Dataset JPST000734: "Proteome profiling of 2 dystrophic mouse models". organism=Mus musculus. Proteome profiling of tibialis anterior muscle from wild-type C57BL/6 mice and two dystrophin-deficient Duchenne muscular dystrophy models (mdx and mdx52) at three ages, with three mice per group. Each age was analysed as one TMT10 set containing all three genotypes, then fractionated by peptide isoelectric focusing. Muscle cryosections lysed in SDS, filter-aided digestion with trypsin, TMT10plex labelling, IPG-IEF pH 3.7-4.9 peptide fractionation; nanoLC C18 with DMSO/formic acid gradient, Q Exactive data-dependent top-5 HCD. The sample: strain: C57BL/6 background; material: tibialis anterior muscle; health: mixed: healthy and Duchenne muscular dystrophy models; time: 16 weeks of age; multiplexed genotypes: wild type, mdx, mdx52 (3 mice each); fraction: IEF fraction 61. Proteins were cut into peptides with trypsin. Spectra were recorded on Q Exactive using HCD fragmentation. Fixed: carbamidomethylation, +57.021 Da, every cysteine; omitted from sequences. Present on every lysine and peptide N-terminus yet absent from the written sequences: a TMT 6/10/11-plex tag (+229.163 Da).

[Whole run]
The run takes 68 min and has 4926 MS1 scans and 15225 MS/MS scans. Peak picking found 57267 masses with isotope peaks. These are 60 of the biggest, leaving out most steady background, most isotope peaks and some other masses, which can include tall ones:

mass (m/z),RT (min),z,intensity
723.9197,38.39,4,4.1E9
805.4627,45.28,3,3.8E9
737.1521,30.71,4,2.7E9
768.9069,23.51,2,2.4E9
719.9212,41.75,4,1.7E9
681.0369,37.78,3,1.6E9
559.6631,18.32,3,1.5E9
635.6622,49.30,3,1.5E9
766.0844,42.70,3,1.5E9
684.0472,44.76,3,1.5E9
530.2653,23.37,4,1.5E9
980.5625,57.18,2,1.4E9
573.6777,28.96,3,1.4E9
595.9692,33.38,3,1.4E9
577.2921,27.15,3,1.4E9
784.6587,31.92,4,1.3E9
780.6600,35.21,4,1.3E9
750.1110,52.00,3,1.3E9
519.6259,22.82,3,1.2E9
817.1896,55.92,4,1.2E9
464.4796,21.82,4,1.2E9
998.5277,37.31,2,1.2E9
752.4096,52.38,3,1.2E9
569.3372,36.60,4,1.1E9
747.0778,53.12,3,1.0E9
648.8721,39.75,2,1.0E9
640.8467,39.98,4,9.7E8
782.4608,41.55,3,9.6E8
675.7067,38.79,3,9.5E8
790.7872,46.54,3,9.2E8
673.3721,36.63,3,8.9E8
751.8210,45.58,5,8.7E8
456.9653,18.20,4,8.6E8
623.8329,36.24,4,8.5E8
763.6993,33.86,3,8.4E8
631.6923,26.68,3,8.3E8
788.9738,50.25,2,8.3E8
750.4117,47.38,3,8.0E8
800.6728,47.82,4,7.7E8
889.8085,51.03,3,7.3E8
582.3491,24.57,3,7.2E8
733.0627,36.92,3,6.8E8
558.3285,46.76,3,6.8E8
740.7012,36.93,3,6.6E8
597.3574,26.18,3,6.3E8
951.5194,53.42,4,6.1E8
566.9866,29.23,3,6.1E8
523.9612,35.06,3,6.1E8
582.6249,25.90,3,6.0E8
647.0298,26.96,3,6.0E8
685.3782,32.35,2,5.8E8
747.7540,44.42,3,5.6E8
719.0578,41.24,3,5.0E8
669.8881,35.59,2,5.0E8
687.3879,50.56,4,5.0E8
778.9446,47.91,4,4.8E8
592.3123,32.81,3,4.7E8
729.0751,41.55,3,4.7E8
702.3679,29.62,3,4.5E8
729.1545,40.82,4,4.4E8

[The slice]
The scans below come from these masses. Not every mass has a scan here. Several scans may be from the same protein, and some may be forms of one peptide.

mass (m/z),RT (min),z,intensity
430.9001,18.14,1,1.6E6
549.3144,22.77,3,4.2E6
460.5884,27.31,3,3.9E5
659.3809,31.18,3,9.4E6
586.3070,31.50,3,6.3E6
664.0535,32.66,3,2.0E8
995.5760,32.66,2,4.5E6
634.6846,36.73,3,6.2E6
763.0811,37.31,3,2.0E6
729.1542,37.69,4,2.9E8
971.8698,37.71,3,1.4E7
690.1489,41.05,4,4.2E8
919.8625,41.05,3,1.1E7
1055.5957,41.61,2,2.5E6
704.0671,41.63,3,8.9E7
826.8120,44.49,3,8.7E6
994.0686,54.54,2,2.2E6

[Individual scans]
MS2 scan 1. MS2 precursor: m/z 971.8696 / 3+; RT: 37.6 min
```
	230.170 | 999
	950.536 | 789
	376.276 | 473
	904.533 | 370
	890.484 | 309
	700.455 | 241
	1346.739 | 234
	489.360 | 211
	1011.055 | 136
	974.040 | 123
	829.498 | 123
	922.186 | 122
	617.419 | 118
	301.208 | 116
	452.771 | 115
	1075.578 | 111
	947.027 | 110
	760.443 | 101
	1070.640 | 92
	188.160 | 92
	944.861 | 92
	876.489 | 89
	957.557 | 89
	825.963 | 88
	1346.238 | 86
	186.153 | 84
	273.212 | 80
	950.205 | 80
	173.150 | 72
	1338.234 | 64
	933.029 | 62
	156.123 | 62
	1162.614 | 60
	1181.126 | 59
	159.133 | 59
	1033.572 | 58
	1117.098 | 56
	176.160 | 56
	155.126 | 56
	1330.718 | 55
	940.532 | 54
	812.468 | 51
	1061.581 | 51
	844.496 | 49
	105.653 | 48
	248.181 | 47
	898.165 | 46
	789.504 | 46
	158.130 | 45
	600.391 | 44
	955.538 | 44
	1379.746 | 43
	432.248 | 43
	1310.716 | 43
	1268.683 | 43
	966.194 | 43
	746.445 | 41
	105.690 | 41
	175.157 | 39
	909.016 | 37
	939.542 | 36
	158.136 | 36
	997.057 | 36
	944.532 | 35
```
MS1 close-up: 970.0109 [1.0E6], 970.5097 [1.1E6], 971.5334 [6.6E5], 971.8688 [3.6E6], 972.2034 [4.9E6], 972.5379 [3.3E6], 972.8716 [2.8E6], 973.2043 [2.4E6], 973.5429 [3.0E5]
Potential peptides: {"AMKDEEKMELQEM(ox)QLK": "99%"}
From: Tropomyosin beta chain (Tpm2, P58774)
Fragment ions: 376.28 is y1 | 489.36 is y2 | 617.42 is y3 | 876.49 is y10(2+) | 301.21 is b1 | 432.25 is b2 | 789.50 is b3 | 904.53 is b4 | 452.77 is b4(2+) | 1033.57 is b5 | 1162.61 is b6 | 760.44 is b7(2+) | 825.96 is b8(2+) | 890.48 is b9(2+) | 947.03 is b10(2+) | 1011.06 is b11(2+) | 1075.58 is b12(2+) | 600.39 is y3-NH3 | 700.46 is y4-CH4SO | 746.45 is y4-H2O | 829.50 is y5-CH4SO | 957.56 is y6-CH4SO | 1070.64 is y7-CH4SO | 1330.72 is y9-CH4SO | 844.50 is y10-CH4SO(2+) | 273.21 is a1 | 950.54 is p-CH4SO(3+) | 966.19 is p-NH3(3+) | 230.17 is intact tag

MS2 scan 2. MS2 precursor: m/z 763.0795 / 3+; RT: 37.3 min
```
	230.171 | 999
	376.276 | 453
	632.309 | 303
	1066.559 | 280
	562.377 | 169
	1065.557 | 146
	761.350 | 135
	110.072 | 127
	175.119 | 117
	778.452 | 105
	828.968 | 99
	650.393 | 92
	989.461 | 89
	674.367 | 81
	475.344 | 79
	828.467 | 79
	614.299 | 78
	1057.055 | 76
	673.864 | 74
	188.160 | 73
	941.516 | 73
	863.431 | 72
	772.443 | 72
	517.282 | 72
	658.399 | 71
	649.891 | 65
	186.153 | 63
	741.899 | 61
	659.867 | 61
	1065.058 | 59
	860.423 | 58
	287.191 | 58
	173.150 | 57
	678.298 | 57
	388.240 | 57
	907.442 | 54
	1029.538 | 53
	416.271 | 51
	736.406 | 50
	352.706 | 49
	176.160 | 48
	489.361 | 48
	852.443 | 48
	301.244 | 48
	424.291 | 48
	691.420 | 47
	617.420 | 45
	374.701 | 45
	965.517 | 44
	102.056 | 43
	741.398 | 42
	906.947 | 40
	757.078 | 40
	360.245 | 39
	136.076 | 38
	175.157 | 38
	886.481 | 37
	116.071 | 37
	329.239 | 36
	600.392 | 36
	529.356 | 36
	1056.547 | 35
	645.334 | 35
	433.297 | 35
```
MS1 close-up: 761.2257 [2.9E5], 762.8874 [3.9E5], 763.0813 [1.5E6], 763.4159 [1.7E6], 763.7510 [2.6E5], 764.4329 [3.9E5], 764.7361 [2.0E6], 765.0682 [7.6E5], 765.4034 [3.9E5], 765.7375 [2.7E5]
Potential peptides: {"GTEDEVEKYSESVK": "99%"}
From: Tropomyosin beta chain (Tpm2, P58774)
Fragment ions: 376.28 is y1 | 475.34 is y2 | 562.38 is y3 | 691.42 is y4 | 778.45 is y5 | 941.52 is y6 | 649.89 is y7(2+) | 828.47 is y10(2+) | 287.19 is b1 | 388.24 is b2 | 517.28 is b3 | 632.31 is b4 | 761.35 is b5 | 860.42 is b6 | 989.46 is b7 | 673.86 is b8(2+) | 863.43 is b11(2+) | 906.95 is b12(2+) | 614.30 is b4-H2O | 360.25 is a2 | 757.08 is p-H2O(3+) | 102.06 is immonium E | 136.08 is immonium Y | 230.17 is intact tag | 650.39 is y7(2+)+i | 674.37 is b8(2+)+i | 828.97 is y10(2+)+i | 907.44 is b12(2+)+i

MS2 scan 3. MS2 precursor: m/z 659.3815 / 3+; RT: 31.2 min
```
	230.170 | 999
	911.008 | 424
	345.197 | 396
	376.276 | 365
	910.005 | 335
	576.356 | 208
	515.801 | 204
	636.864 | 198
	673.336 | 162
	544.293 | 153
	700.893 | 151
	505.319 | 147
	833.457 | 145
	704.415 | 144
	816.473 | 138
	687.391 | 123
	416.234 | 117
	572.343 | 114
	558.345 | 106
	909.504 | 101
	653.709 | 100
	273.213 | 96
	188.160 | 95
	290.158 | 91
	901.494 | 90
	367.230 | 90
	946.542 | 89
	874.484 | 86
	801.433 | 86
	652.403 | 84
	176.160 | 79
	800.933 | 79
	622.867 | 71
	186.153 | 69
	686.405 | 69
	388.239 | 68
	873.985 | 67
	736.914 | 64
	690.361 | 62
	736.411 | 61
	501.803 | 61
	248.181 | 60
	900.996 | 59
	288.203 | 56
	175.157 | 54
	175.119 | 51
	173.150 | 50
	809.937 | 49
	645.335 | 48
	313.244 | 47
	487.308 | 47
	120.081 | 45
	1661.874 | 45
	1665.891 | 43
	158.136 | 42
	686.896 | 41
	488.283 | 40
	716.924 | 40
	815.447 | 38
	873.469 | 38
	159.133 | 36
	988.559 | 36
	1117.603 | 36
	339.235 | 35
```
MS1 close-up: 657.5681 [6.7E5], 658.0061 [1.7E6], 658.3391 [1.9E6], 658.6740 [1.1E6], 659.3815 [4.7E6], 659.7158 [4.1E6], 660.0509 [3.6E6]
Potential peptides: {"DAQEKLEQAEK": "99%"}
From: Tropomyosin beta chain (Tpm2, P58774)
Fragment ions: 376.28 is y1 | 505.32 is y2 | 576.36 is y3 | 704.42 is y4 | 833.46 is y5 | 946.54 is y6 | 652.40 is y7(2+) | 716.92 is y8(2+) | 816.47 is y10(2+) | 345.20 is b1 | 416.23 is b2 | 544.29 is b3 | 673.34 is b4 | 515.80 is b5(2+) | 572.34 is b6(2+) | 636.86 is b7(2+) | 700.89 is b8(2+) | 736.41 is b9(2+) | 800.93 is b10(2+) | 487.31 is y2-H2O | 558.35 is y3-H2O | 686.41 is y4-H2O | 687.39 is y4-NH3 | 815.45 is y5-H2O | 388.24 is a2 | 653.71 is p-NH3(3+) | 230.17 is intact tag | 736.91 is b9(2+)+i | 801.43 is b10(2+)+i

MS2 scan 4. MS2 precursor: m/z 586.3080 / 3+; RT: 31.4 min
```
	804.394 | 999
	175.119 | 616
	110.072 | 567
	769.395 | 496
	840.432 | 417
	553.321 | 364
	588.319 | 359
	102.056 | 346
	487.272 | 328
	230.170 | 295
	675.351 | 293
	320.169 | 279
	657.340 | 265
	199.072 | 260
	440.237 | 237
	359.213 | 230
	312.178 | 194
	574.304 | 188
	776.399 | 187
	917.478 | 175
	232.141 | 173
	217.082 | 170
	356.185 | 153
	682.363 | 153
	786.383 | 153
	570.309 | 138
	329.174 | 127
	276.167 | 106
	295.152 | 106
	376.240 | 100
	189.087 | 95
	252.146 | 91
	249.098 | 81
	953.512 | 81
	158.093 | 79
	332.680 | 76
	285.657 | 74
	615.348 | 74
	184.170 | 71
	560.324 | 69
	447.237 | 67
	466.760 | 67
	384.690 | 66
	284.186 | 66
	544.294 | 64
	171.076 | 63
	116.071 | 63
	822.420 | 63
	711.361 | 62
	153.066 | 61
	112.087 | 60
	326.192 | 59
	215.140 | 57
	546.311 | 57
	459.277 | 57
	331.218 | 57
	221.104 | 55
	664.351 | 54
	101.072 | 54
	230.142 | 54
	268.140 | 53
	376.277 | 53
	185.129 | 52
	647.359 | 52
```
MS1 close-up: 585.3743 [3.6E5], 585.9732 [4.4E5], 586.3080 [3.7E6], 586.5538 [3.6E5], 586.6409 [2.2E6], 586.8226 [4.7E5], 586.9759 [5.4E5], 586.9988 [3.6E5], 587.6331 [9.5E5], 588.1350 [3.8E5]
Potential peptides: {"EQTSELASELQHR": "99%"}
From: GRIP1-associated protein 1 (Gripap1, Q8VD04)
Fragment ions: 175.12 is y1 | 312.18 is y2 | 440.24 is y3 | 553.32 is y4 | 682.36 is y5 | 769.40 is y6 | 840.43 is y7 | 953.51 is y8 | 359.21 is b1 | 487.27 is b2 | 588.32 is b3 | 675.35 is b4 | 804.39 is b5 | 917.48 is b6 | 158.09 is y1-NH3 | 295.15 is y2-NH3 | 664.35 is y5-H2O | 332.68 is y5-H2O(2+) | 822.42 is y7-H2O | 570.31 is b3-H2O | 657.34 is b4-H2O | 786.38 is b5-H2O | 331.22 is a1 | 459.28 is a2 | 560.32 is a3 | 647.36 is a4 | 776.40 is a5 | 171.08 is TS-H2O internal | 185.13 is LA internal | 189.09 is TS internal | 199.07 is SE-H2O internal | 217.08 is SE internal | 101.07 is immonium Q | 102.06 is immonium E | 110.07 is immonium H | 112.09 is immonium R-NH3 | 230.17 is intact tag

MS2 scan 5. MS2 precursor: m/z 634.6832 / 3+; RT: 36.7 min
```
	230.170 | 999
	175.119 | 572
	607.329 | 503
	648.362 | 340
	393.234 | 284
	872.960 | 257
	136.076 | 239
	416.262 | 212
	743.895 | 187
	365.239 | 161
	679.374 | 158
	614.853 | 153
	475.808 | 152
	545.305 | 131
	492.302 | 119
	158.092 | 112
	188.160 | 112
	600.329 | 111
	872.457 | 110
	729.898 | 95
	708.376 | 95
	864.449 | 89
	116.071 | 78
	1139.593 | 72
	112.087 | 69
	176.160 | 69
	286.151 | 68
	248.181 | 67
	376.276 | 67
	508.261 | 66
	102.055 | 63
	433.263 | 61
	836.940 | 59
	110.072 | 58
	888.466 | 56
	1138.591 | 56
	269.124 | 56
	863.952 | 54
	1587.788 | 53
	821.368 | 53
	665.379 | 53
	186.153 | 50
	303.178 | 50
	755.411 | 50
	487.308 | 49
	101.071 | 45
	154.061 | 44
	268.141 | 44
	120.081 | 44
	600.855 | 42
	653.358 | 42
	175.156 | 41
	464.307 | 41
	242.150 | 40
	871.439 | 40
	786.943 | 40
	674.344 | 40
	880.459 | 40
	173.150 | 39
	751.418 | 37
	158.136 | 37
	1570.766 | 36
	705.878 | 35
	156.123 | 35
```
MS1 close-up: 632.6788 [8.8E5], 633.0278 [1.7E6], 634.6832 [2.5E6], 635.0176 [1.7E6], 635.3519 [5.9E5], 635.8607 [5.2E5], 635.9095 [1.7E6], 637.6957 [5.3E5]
Potential peptides: {"YVDTYKEELQR": "99%"}
From: Torsin-3A (Tor3a, Q9ER38)
Fragment ions: 175.12 is y1 | 303.18 is y2 | 416.26 is y3 | 545.31 is y4 | 674.34 is y5 | 648.36 is y8(2+) | 705.88 is y9(2+) | 755.41 is y10(2+) | 393.23 is b1 | 492.30 is b2 | 607.33 is b3 | 708.38 is b4 | 871.44 is b5 | 614.85 is b6(2+) | 679.37 is b7(2+) | 743.90 is b8(2+) | 158.09 is y1-NH3 | 286.15 is y2-NH3 | 365.24 is a1 | 464.31 is a2 | 242.15 is LQ internal | 487.31 is KE internal | 751.42 is TYKE internal | 101.07 is immonium Q | 102.06 is immonium E | 112.09 is immonium R-NH3 | 136.08 is immonium Y | 230.17 is intact tag

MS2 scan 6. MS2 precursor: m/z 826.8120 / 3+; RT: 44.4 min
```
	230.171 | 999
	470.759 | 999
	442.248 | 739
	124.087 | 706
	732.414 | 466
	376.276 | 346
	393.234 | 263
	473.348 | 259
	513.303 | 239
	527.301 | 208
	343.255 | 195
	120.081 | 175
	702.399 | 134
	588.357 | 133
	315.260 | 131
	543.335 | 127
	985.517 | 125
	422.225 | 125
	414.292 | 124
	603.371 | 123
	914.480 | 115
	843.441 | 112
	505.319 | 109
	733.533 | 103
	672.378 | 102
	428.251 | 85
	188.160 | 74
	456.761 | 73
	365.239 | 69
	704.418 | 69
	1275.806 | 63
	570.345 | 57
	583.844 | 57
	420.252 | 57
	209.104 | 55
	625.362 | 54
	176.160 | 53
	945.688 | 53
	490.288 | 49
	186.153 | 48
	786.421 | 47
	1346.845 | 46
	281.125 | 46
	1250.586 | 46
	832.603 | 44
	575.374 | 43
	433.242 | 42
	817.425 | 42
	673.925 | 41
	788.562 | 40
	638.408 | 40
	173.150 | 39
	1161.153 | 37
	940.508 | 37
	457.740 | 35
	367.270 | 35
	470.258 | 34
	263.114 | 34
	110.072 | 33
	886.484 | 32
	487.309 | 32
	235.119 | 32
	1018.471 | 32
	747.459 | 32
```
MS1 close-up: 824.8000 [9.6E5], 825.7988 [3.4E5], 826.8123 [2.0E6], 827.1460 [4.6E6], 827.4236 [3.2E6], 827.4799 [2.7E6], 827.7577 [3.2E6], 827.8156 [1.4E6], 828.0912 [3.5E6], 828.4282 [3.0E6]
Potential peptides: {"IAEENGAAFAGGTDLVKK": "99%"}
From: Large ribosomal subunit protein uL1m (Mrpl1, Q99N96)
Fragment ions: 376.28 is y1 | 733.53 is y2 | 367.27 is y2(2+) | 832.60 is y3 | 945.69 is y4 | 473.35 is y4(2+) | 1275.81 is y8 | 638.41 is y8(2+) | 1346.85 is y9 | 673.93 is y9(2+) | 747.46 is y10(2+) | 343.26 is b1 | 414.29 is b2 | 543.34 is b3 | 672.38 is b4 | 786.42 is b5 | 843.44 is b6 | 914.48 is b7 | 985.52 is b8 | 315.26 is a1 | 886.48 is a7 | 120.08 is immonium F | 230.17 is intact tag

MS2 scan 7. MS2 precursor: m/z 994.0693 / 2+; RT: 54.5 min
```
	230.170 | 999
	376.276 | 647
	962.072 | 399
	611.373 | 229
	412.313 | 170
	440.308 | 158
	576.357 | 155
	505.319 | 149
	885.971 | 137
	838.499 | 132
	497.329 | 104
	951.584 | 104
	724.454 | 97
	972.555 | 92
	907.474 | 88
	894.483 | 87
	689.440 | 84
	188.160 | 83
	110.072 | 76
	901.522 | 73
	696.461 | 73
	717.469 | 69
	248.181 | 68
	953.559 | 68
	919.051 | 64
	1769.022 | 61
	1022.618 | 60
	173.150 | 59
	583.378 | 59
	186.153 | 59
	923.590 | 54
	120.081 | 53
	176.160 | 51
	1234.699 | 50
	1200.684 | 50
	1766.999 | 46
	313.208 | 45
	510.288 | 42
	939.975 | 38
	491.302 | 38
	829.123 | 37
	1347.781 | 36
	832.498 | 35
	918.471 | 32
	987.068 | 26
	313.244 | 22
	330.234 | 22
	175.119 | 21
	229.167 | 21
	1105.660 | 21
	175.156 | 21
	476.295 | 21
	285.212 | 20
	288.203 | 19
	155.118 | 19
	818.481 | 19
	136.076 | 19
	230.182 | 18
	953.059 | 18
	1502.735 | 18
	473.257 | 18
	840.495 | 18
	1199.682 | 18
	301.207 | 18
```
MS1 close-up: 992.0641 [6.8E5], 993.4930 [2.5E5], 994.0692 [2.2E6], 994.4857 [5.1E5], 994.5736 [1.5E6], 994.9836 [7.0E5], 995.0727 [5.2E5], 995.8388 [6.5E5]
Potential peptides: {"PIGNINLAM(ox)EIAEK": "99%"}
From: Alpha-actinin-2 (Actn2, Q9JI91)
Fragment ions: 376.28 is y1 | 505.32 is y2 | 576.36 is y3 | 689.44 is y4 | 818.48 is y5 | 440.31 is b2 | 497.33 is b3 | 611.37 is b4 | 724.45 is b5 | 838.50 is b6 | 951.58 is b7 | 1022.62 is b8 | 901.52 is y6-CH4SO | 972.56 is y7-CH4SO | 1199.68 is y9-CH4SO | 1105.66 is b9-CH4SO | 1234.70 is b10-CH4SO | 1347.78 is b11-CH4SO | 412.31 is a2 | 583.38 is a4 | 696.46 is a5 | 923.59 is a7 | 962.07 is p-CH4SO(2+) | 230.17 is intact tag

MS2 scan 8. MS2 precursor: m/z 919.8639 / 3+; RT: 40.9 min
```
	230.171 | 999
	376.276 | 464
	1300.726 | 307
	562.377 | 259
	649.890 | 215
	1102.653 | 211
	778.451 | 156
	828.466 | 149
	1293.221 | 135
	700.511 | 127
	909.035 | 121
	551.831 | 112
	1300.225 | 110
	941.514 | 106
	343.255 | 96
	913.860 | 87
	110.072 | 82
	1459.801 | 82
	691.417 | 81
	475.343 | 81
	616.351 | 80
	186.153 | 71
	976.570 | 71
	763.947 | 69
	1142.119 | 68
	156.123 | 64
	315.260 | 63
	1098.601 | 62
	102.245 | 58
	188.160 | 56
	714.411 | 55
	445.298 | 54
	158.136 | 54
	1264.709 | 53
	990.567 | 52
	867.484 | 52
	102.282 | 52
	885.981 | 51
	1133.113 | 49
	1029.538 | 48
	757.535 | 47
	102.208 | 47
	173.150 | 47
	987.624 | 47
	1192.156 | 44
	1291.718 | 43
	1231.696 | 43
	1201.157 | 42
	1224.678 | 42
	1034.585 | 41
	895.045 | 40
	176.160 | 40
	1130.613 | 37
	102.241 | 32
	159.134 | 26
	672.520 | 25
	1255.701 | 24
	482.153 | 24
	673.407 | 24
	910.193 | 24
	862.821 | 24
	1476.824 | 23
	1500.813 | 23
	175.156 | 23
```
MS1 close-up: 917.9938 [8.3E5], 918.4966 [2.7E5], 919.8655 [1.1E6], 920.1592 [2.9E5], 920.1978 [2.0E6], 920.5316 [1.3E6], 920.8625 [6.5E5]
Compared with scan 2, the neutral mass is about 470.35 Da heavier. Shared peaks include scan 2's y1, y2, y3, y4, y5, y6, y7(2+) and y10(2+). Moved by the same mass: that scan's b1 to 757.54 (b3 here), b3 to 987.62 (b5 here), b4 to 1102.65 (b6 here), b5 to 1231.70 (b7 here), b7 to 1459.80 (b9 here).
Potential peptides: {"LKGTEDEVEKYSESVK": "99%"}
From: Tropomyosin beta chain (Tpm2, P58774)
Fragment ions: 376.28 is y1 | 475.34 is y2 | 562.38 is y3 | 691.42 is y4 | 778.45 is y5 | 941.51 is y6 | 649.89 is y7(2+) | 714.41 is y8(2+) | 763.95 is y9(2+) | 828.47 is y10(2+) | 885.98 is y11(2+) | 1029.54 is y14(2+) | 343.26 is b1 | 700.51 is b2 | 757.54 is b3 | 987.62 is b5 | 1102.65 is b6 | 551.83 is b6(2+) | 1231.70 is b7 | 616.35 is b7(2+) | 1459.80 is b9 | 909.04 is b10(2+) | 990.57 is b11(2+) | 1098.60 is b13(2+) | 1142.12 is b14(2+) | 673.41 is y4-H2O | 1133.11 is b14-H2O(2+) | 315.26 is a1 | 672.52 is a2 | 913.86 is p-H2O(3+) | 230.17 is intact tag

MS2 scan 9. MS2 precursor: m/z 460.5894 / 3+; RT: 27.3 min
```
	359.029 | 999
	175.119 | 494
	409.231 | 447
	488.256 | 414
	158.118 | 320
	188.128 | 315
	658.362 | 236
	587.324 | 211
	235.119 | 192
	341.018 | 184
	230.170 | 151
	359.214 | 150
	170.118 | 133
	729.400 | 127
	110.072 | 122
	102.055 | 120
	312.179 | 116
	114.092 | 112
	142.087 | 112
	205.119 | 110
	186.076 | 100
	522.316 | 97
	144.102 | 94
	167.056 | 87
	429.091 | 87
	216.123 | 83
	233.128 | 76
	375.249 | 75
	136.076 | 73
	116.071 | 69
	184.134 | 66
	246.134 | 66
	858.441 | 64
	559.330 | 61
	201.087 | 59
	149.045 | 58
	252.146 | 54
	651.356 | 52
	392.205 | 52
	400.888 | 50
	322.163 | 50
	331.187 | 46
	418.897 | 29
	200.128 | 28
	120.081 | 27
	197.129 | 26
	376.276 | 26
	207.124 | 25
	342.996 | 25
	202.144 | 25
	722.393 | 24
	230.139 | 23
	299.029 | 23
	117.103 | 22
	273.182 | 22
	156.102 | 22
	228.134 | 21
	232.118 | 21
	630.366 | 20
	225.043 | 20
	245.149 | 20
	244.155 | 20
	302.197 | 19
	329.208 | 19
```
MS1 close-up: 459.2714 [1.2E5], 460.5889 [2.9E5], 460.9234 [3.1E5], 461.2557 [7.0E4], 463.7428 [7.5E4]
Potential peptides: {"EEVAAEIPHR": "99%"}
From: Exostosin-like 3 (Extl3, Q9WVL6)
Fragment ions: 175.12 is y1 | 312.18 is y2 | 409.23 is y3 | 205.12 is y3(2+) | 522.32 is y4 | 651.36 is y5 | 722.39 is y6 | 359.21 is b1 | 488.26 is b2 | 587.32 is b3 | 658.36 is b4 | 729.40 is b5 | 858.44 is b6 | 392.21 is y3-NH3 | 559.33 is a3 | 630.37 is a4 | 102.06 is immonium E | 110.07 is immonium H | 230.17 is intact tag

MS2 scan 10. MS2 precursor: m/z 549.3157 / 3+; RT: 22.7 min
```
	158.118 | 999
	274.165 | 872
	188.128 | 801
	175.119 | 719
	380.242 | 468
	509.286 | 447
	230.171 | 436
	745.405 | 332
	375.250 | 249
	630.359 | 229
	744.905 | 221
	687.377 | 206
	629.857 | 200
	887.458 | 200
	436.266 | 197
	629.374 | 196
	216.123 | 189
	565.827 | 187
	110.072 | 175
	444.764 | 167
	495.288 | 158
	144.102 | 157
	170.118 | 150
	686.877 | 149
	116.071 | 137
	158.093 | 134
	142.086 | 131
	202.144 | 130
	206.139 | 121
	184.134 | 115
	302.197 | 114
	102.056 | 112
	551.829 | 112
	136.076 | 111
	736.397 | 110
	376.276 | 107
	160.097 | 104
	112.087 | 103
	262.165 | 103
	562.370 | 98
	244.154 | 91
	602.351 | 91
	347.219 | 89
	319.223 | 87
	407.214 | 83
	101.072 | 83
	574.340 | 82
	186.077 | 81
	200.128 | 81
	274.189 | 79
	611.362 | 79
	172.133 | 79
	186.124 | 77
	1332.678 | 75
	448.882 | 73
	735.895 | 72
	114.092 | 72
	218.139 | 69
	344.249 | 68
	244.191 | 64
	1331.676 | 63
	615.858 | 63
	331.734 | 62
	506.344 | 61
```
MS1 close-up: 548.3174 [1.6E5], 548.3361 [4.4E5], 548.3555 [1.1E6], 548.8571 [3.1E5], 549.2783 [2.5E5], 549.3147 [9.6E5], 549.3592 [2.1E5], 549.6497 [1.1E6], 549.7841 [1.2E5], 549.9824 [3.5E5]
Potential peptides: {"GKDEELQNVR": "99%"}
From: GRIP1-associated protein 1 (Gripap1, Q8VD04)
Fragment ions: 175.12 is y1 | 274.19 is y2 | 629.37 is y5 | 887.46 is y7 | 380.24 is b3(2+) | 444.76 is b4(2+) | 509.29 is b5(2+) | 565.83 is b6(2+) | 629.86 is b7(2+) | 686.88 is b8(2+) | 158.09 is y1-NH3 | 101.07 is immonium Q | 102.06 is immonium E | 112.09 is immonium R-NH3 | 230.17 is intact tag | 630.36 is b7(2+)+i | 687.38 is b8(2+)+i

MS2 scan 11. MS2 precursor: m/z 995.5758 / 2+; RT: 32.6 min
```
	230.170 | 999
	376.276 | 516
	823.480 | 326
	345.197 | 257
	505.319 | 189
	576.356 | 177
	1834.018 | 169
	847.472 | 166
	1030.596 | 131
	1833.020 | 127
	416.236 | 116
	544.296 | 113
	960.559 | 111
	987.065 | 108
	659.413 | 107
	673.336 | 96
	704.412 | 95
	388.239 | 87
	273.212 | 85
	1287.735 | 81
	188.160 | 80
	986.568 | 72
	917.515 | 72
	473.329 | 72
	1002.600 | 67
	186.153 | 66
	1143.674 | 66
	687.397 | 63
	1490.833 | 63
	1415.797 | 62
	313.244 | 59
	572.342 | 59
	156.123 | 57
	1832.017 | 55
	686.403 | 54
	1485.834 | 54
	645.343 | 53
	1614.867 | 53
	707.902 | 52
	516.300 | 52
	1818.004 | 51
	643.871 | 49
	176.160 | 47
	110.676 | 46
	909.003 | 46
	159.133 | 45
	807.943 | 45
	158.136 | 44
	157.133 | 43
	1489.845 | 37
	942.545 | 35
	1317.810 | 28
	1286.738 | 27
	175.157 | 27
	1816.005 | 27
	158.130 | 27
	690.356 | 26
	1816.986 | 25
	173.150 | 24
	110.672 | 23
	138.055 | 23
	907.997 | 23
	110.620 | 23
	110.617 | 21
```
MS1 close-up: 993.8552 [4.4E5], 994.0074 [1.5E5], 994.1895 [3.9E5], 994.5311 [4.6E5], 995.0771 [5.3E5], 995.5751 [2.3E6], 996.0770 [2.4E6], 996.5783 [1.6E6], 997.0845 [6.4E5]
Relative to scan 3, this peptide measures about 14.01 Da heavier. The peaks in common include scan 3's b2, b3, b4, b6(2+), y1, y2, y3 and y4. Moved by the same mass, divided by the ion's charge: scan 3's b7(2+) to 643.87, b8(2+) to 707.90, b10(2+) to 807.94, y5 to 847.47, y6 to 960.56.
Potential peptides: {"DAQEKLE(me)QAEK": "90%"}
From: Tropomyosin beta chain (Tpm2, P58774)
Fragment ions: 376.28 is y1 | 505.32 is y2 | 576.36 is y3 | 704.41 is y4 | 847.47 is y5 | 960.56 is y6 | 1317.81 is y7 | 659.41 is y7(2+) | 823.48 is y10(2+) | 345.20 is b1 | 416.24 is b2 | 544.30 is b3 | 673.34 is b4 | 1030.60 is b5 | 1143.67 is b6 | 572.34 is b6(2+) | 1286.74 is b7 | 643.87 is b7(2+) | 707.90 is b8(2+) | 1485.83 is b9 | 1614.87 is b10 | 807.94 is b10(2+) | 686.40 is y4-H2O | 942.55 is y6-H2O | 388.24 is a2 | 516.30 is a3 | 645.34 is a4 | 1002.60 is a5 | 986.57 is p-H2O(2+) | 987.07 is p-NH3(2+) | 230.17 is intact tag

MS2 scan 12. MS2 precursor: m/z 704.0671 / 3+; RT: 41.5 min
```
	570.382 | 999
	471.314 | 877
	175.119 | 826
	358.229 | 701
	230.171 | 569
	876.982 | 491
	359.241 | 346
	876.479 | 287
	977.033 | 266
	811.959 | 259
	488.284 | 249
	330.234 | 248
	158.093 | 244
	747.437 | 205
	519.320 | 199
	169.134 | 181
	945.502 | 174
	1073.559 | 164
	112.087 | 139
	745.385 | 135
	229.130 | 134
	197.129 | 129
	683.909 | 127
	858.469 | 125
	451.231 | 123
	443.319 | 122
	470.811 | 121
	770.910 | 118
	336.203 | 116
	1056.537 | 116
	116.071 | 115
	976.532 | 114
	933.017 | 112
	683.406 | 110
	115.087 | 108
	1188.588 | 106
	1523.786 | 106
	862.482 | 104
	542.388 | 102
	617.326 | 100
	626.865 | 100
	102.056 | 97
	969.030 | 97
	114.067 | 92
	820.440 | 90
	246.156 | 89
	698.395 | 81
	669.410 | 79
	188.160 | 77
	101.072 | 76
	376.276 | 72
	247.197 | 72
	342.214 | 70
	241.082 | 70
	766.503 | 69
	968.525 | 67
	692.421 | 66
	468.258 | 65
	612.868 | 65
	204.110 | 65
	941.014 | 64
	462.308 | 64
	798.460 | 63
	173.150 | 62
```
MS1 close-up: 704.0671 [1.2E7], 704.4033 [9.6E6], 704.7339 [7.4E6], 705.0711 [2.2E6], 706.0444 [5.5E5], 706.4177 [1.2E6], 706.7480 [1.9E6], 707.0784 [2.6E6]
Potential peptides: {"QLVPVRDQSLQEELAR": "99%"}
From: Alpha-actinin-2 (Actn2, Q9JI91)
Fragment ions: 175.12 is y1 | 246.16 is y2 | 359.24 is y3 | 488.28 is y4 | 617.33 is y5 | 745.39 is y6 | 858.47 is y7 | 945.50 is y8 | 1073.56 is y9 | 1188.59 is y10 | 770.91 is y13(2+) | 820.44 is y14(2+) | 876.98 is y15(2+) | 358.23 is b1 | 471.31 is b2 | 570.38 is b3 | 766.50 is b5 | 519.32 is b7(2+) | 626.87 is b9(2+) | 683.41 is b10(2+) | 747.44 is b11(2+) | 811.96 is b12(2+) | 876.48 is b13(2+) | 933.02 is b14(2+) | 158.09 is y1-NH3 | 229.13 is y2-NH3 | 342.21 is y3-NH3 | 1056.54 is y9-NH3 | 1523.79 is y13-NH3 | 330.23 is a1 | 443.32 is a2 | 542.39 is a3 | 698.40 is p-NH3(3+) | 169.13 is VP-CO internal | 197.13 is VP internal | 468.26 is PVRD internal | 101.07 is immonium Q | 102.06 is immonium E | 112.09 is immonium R-NH3 | 230.17 is intact tag | 683.91 is b10(2+)+i

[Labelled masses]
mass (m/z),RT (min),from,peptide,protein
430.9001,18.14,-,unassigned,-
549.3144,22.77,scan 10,GKDEELQNVR,Gripap1
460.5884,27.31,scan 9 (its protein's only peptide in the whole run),EEVAAEIPHR,Extl3 (rests on one peptide)
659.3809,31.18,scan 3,DAQEKLEQAEK,Tpm2
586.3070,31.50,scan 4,EQTSELASELQHR,Gripap1
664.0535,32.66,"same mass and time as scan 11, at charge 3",DAQEKLE(me)QAEK,Tpm2
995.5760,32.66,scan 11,DAQEKLE(me)QAEK,Tpm2
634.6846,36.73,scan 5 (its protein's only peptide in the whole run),YVDTYKEELQR,Tor3a (rests on one peptide)
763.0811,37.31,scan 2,GTEDEVEKYSESVK,Tpm2
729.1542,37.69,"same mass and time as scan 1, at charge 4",AMKDEEKMELQEM(ox)QLK,Tpm2
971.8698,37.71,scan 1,AMKDEEKMELQEM(ox)QLK,Tpm2
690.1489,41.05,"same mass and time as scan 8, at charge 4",LKGTEDEVEKYSESVK,Tpm2
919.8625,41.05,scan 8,LKGTEDEVEKYSESVK,Tpm2
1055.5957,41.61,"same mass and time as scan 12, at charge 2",QLVPVRDQSLQEELAR,Actn2
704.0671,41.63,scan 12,QLVPVRDQSLQEELAR,Actn2
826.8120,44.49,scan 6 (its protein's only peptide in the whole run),IAEENGAAFAGGTDLVKK,Mrpl1 (rests on one peptide)
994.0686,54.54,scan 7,PIGNINLAM(ox)EIAEK,Actn2

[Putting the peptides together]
- Scans 1, 2, 3, 8 and 11: 4 peptides of Tropomyosin beta chain (Tpm2, P58774). These scans cover residues 50-76 and 134-149 of its 284 residues.
- Scans 4 and 10: 2 peptides of GRIP1-associated protein 1 (Gripap1, Q8VD04). These scans cover residues 326-338 and 525-534 of its 806 residues.
- Scans 7 and 12: 2 peptides of Alpha-actinin-2 (Actn2, Q9JI91). These scans cover residues 208-221 and 616-631 of its 894 residues.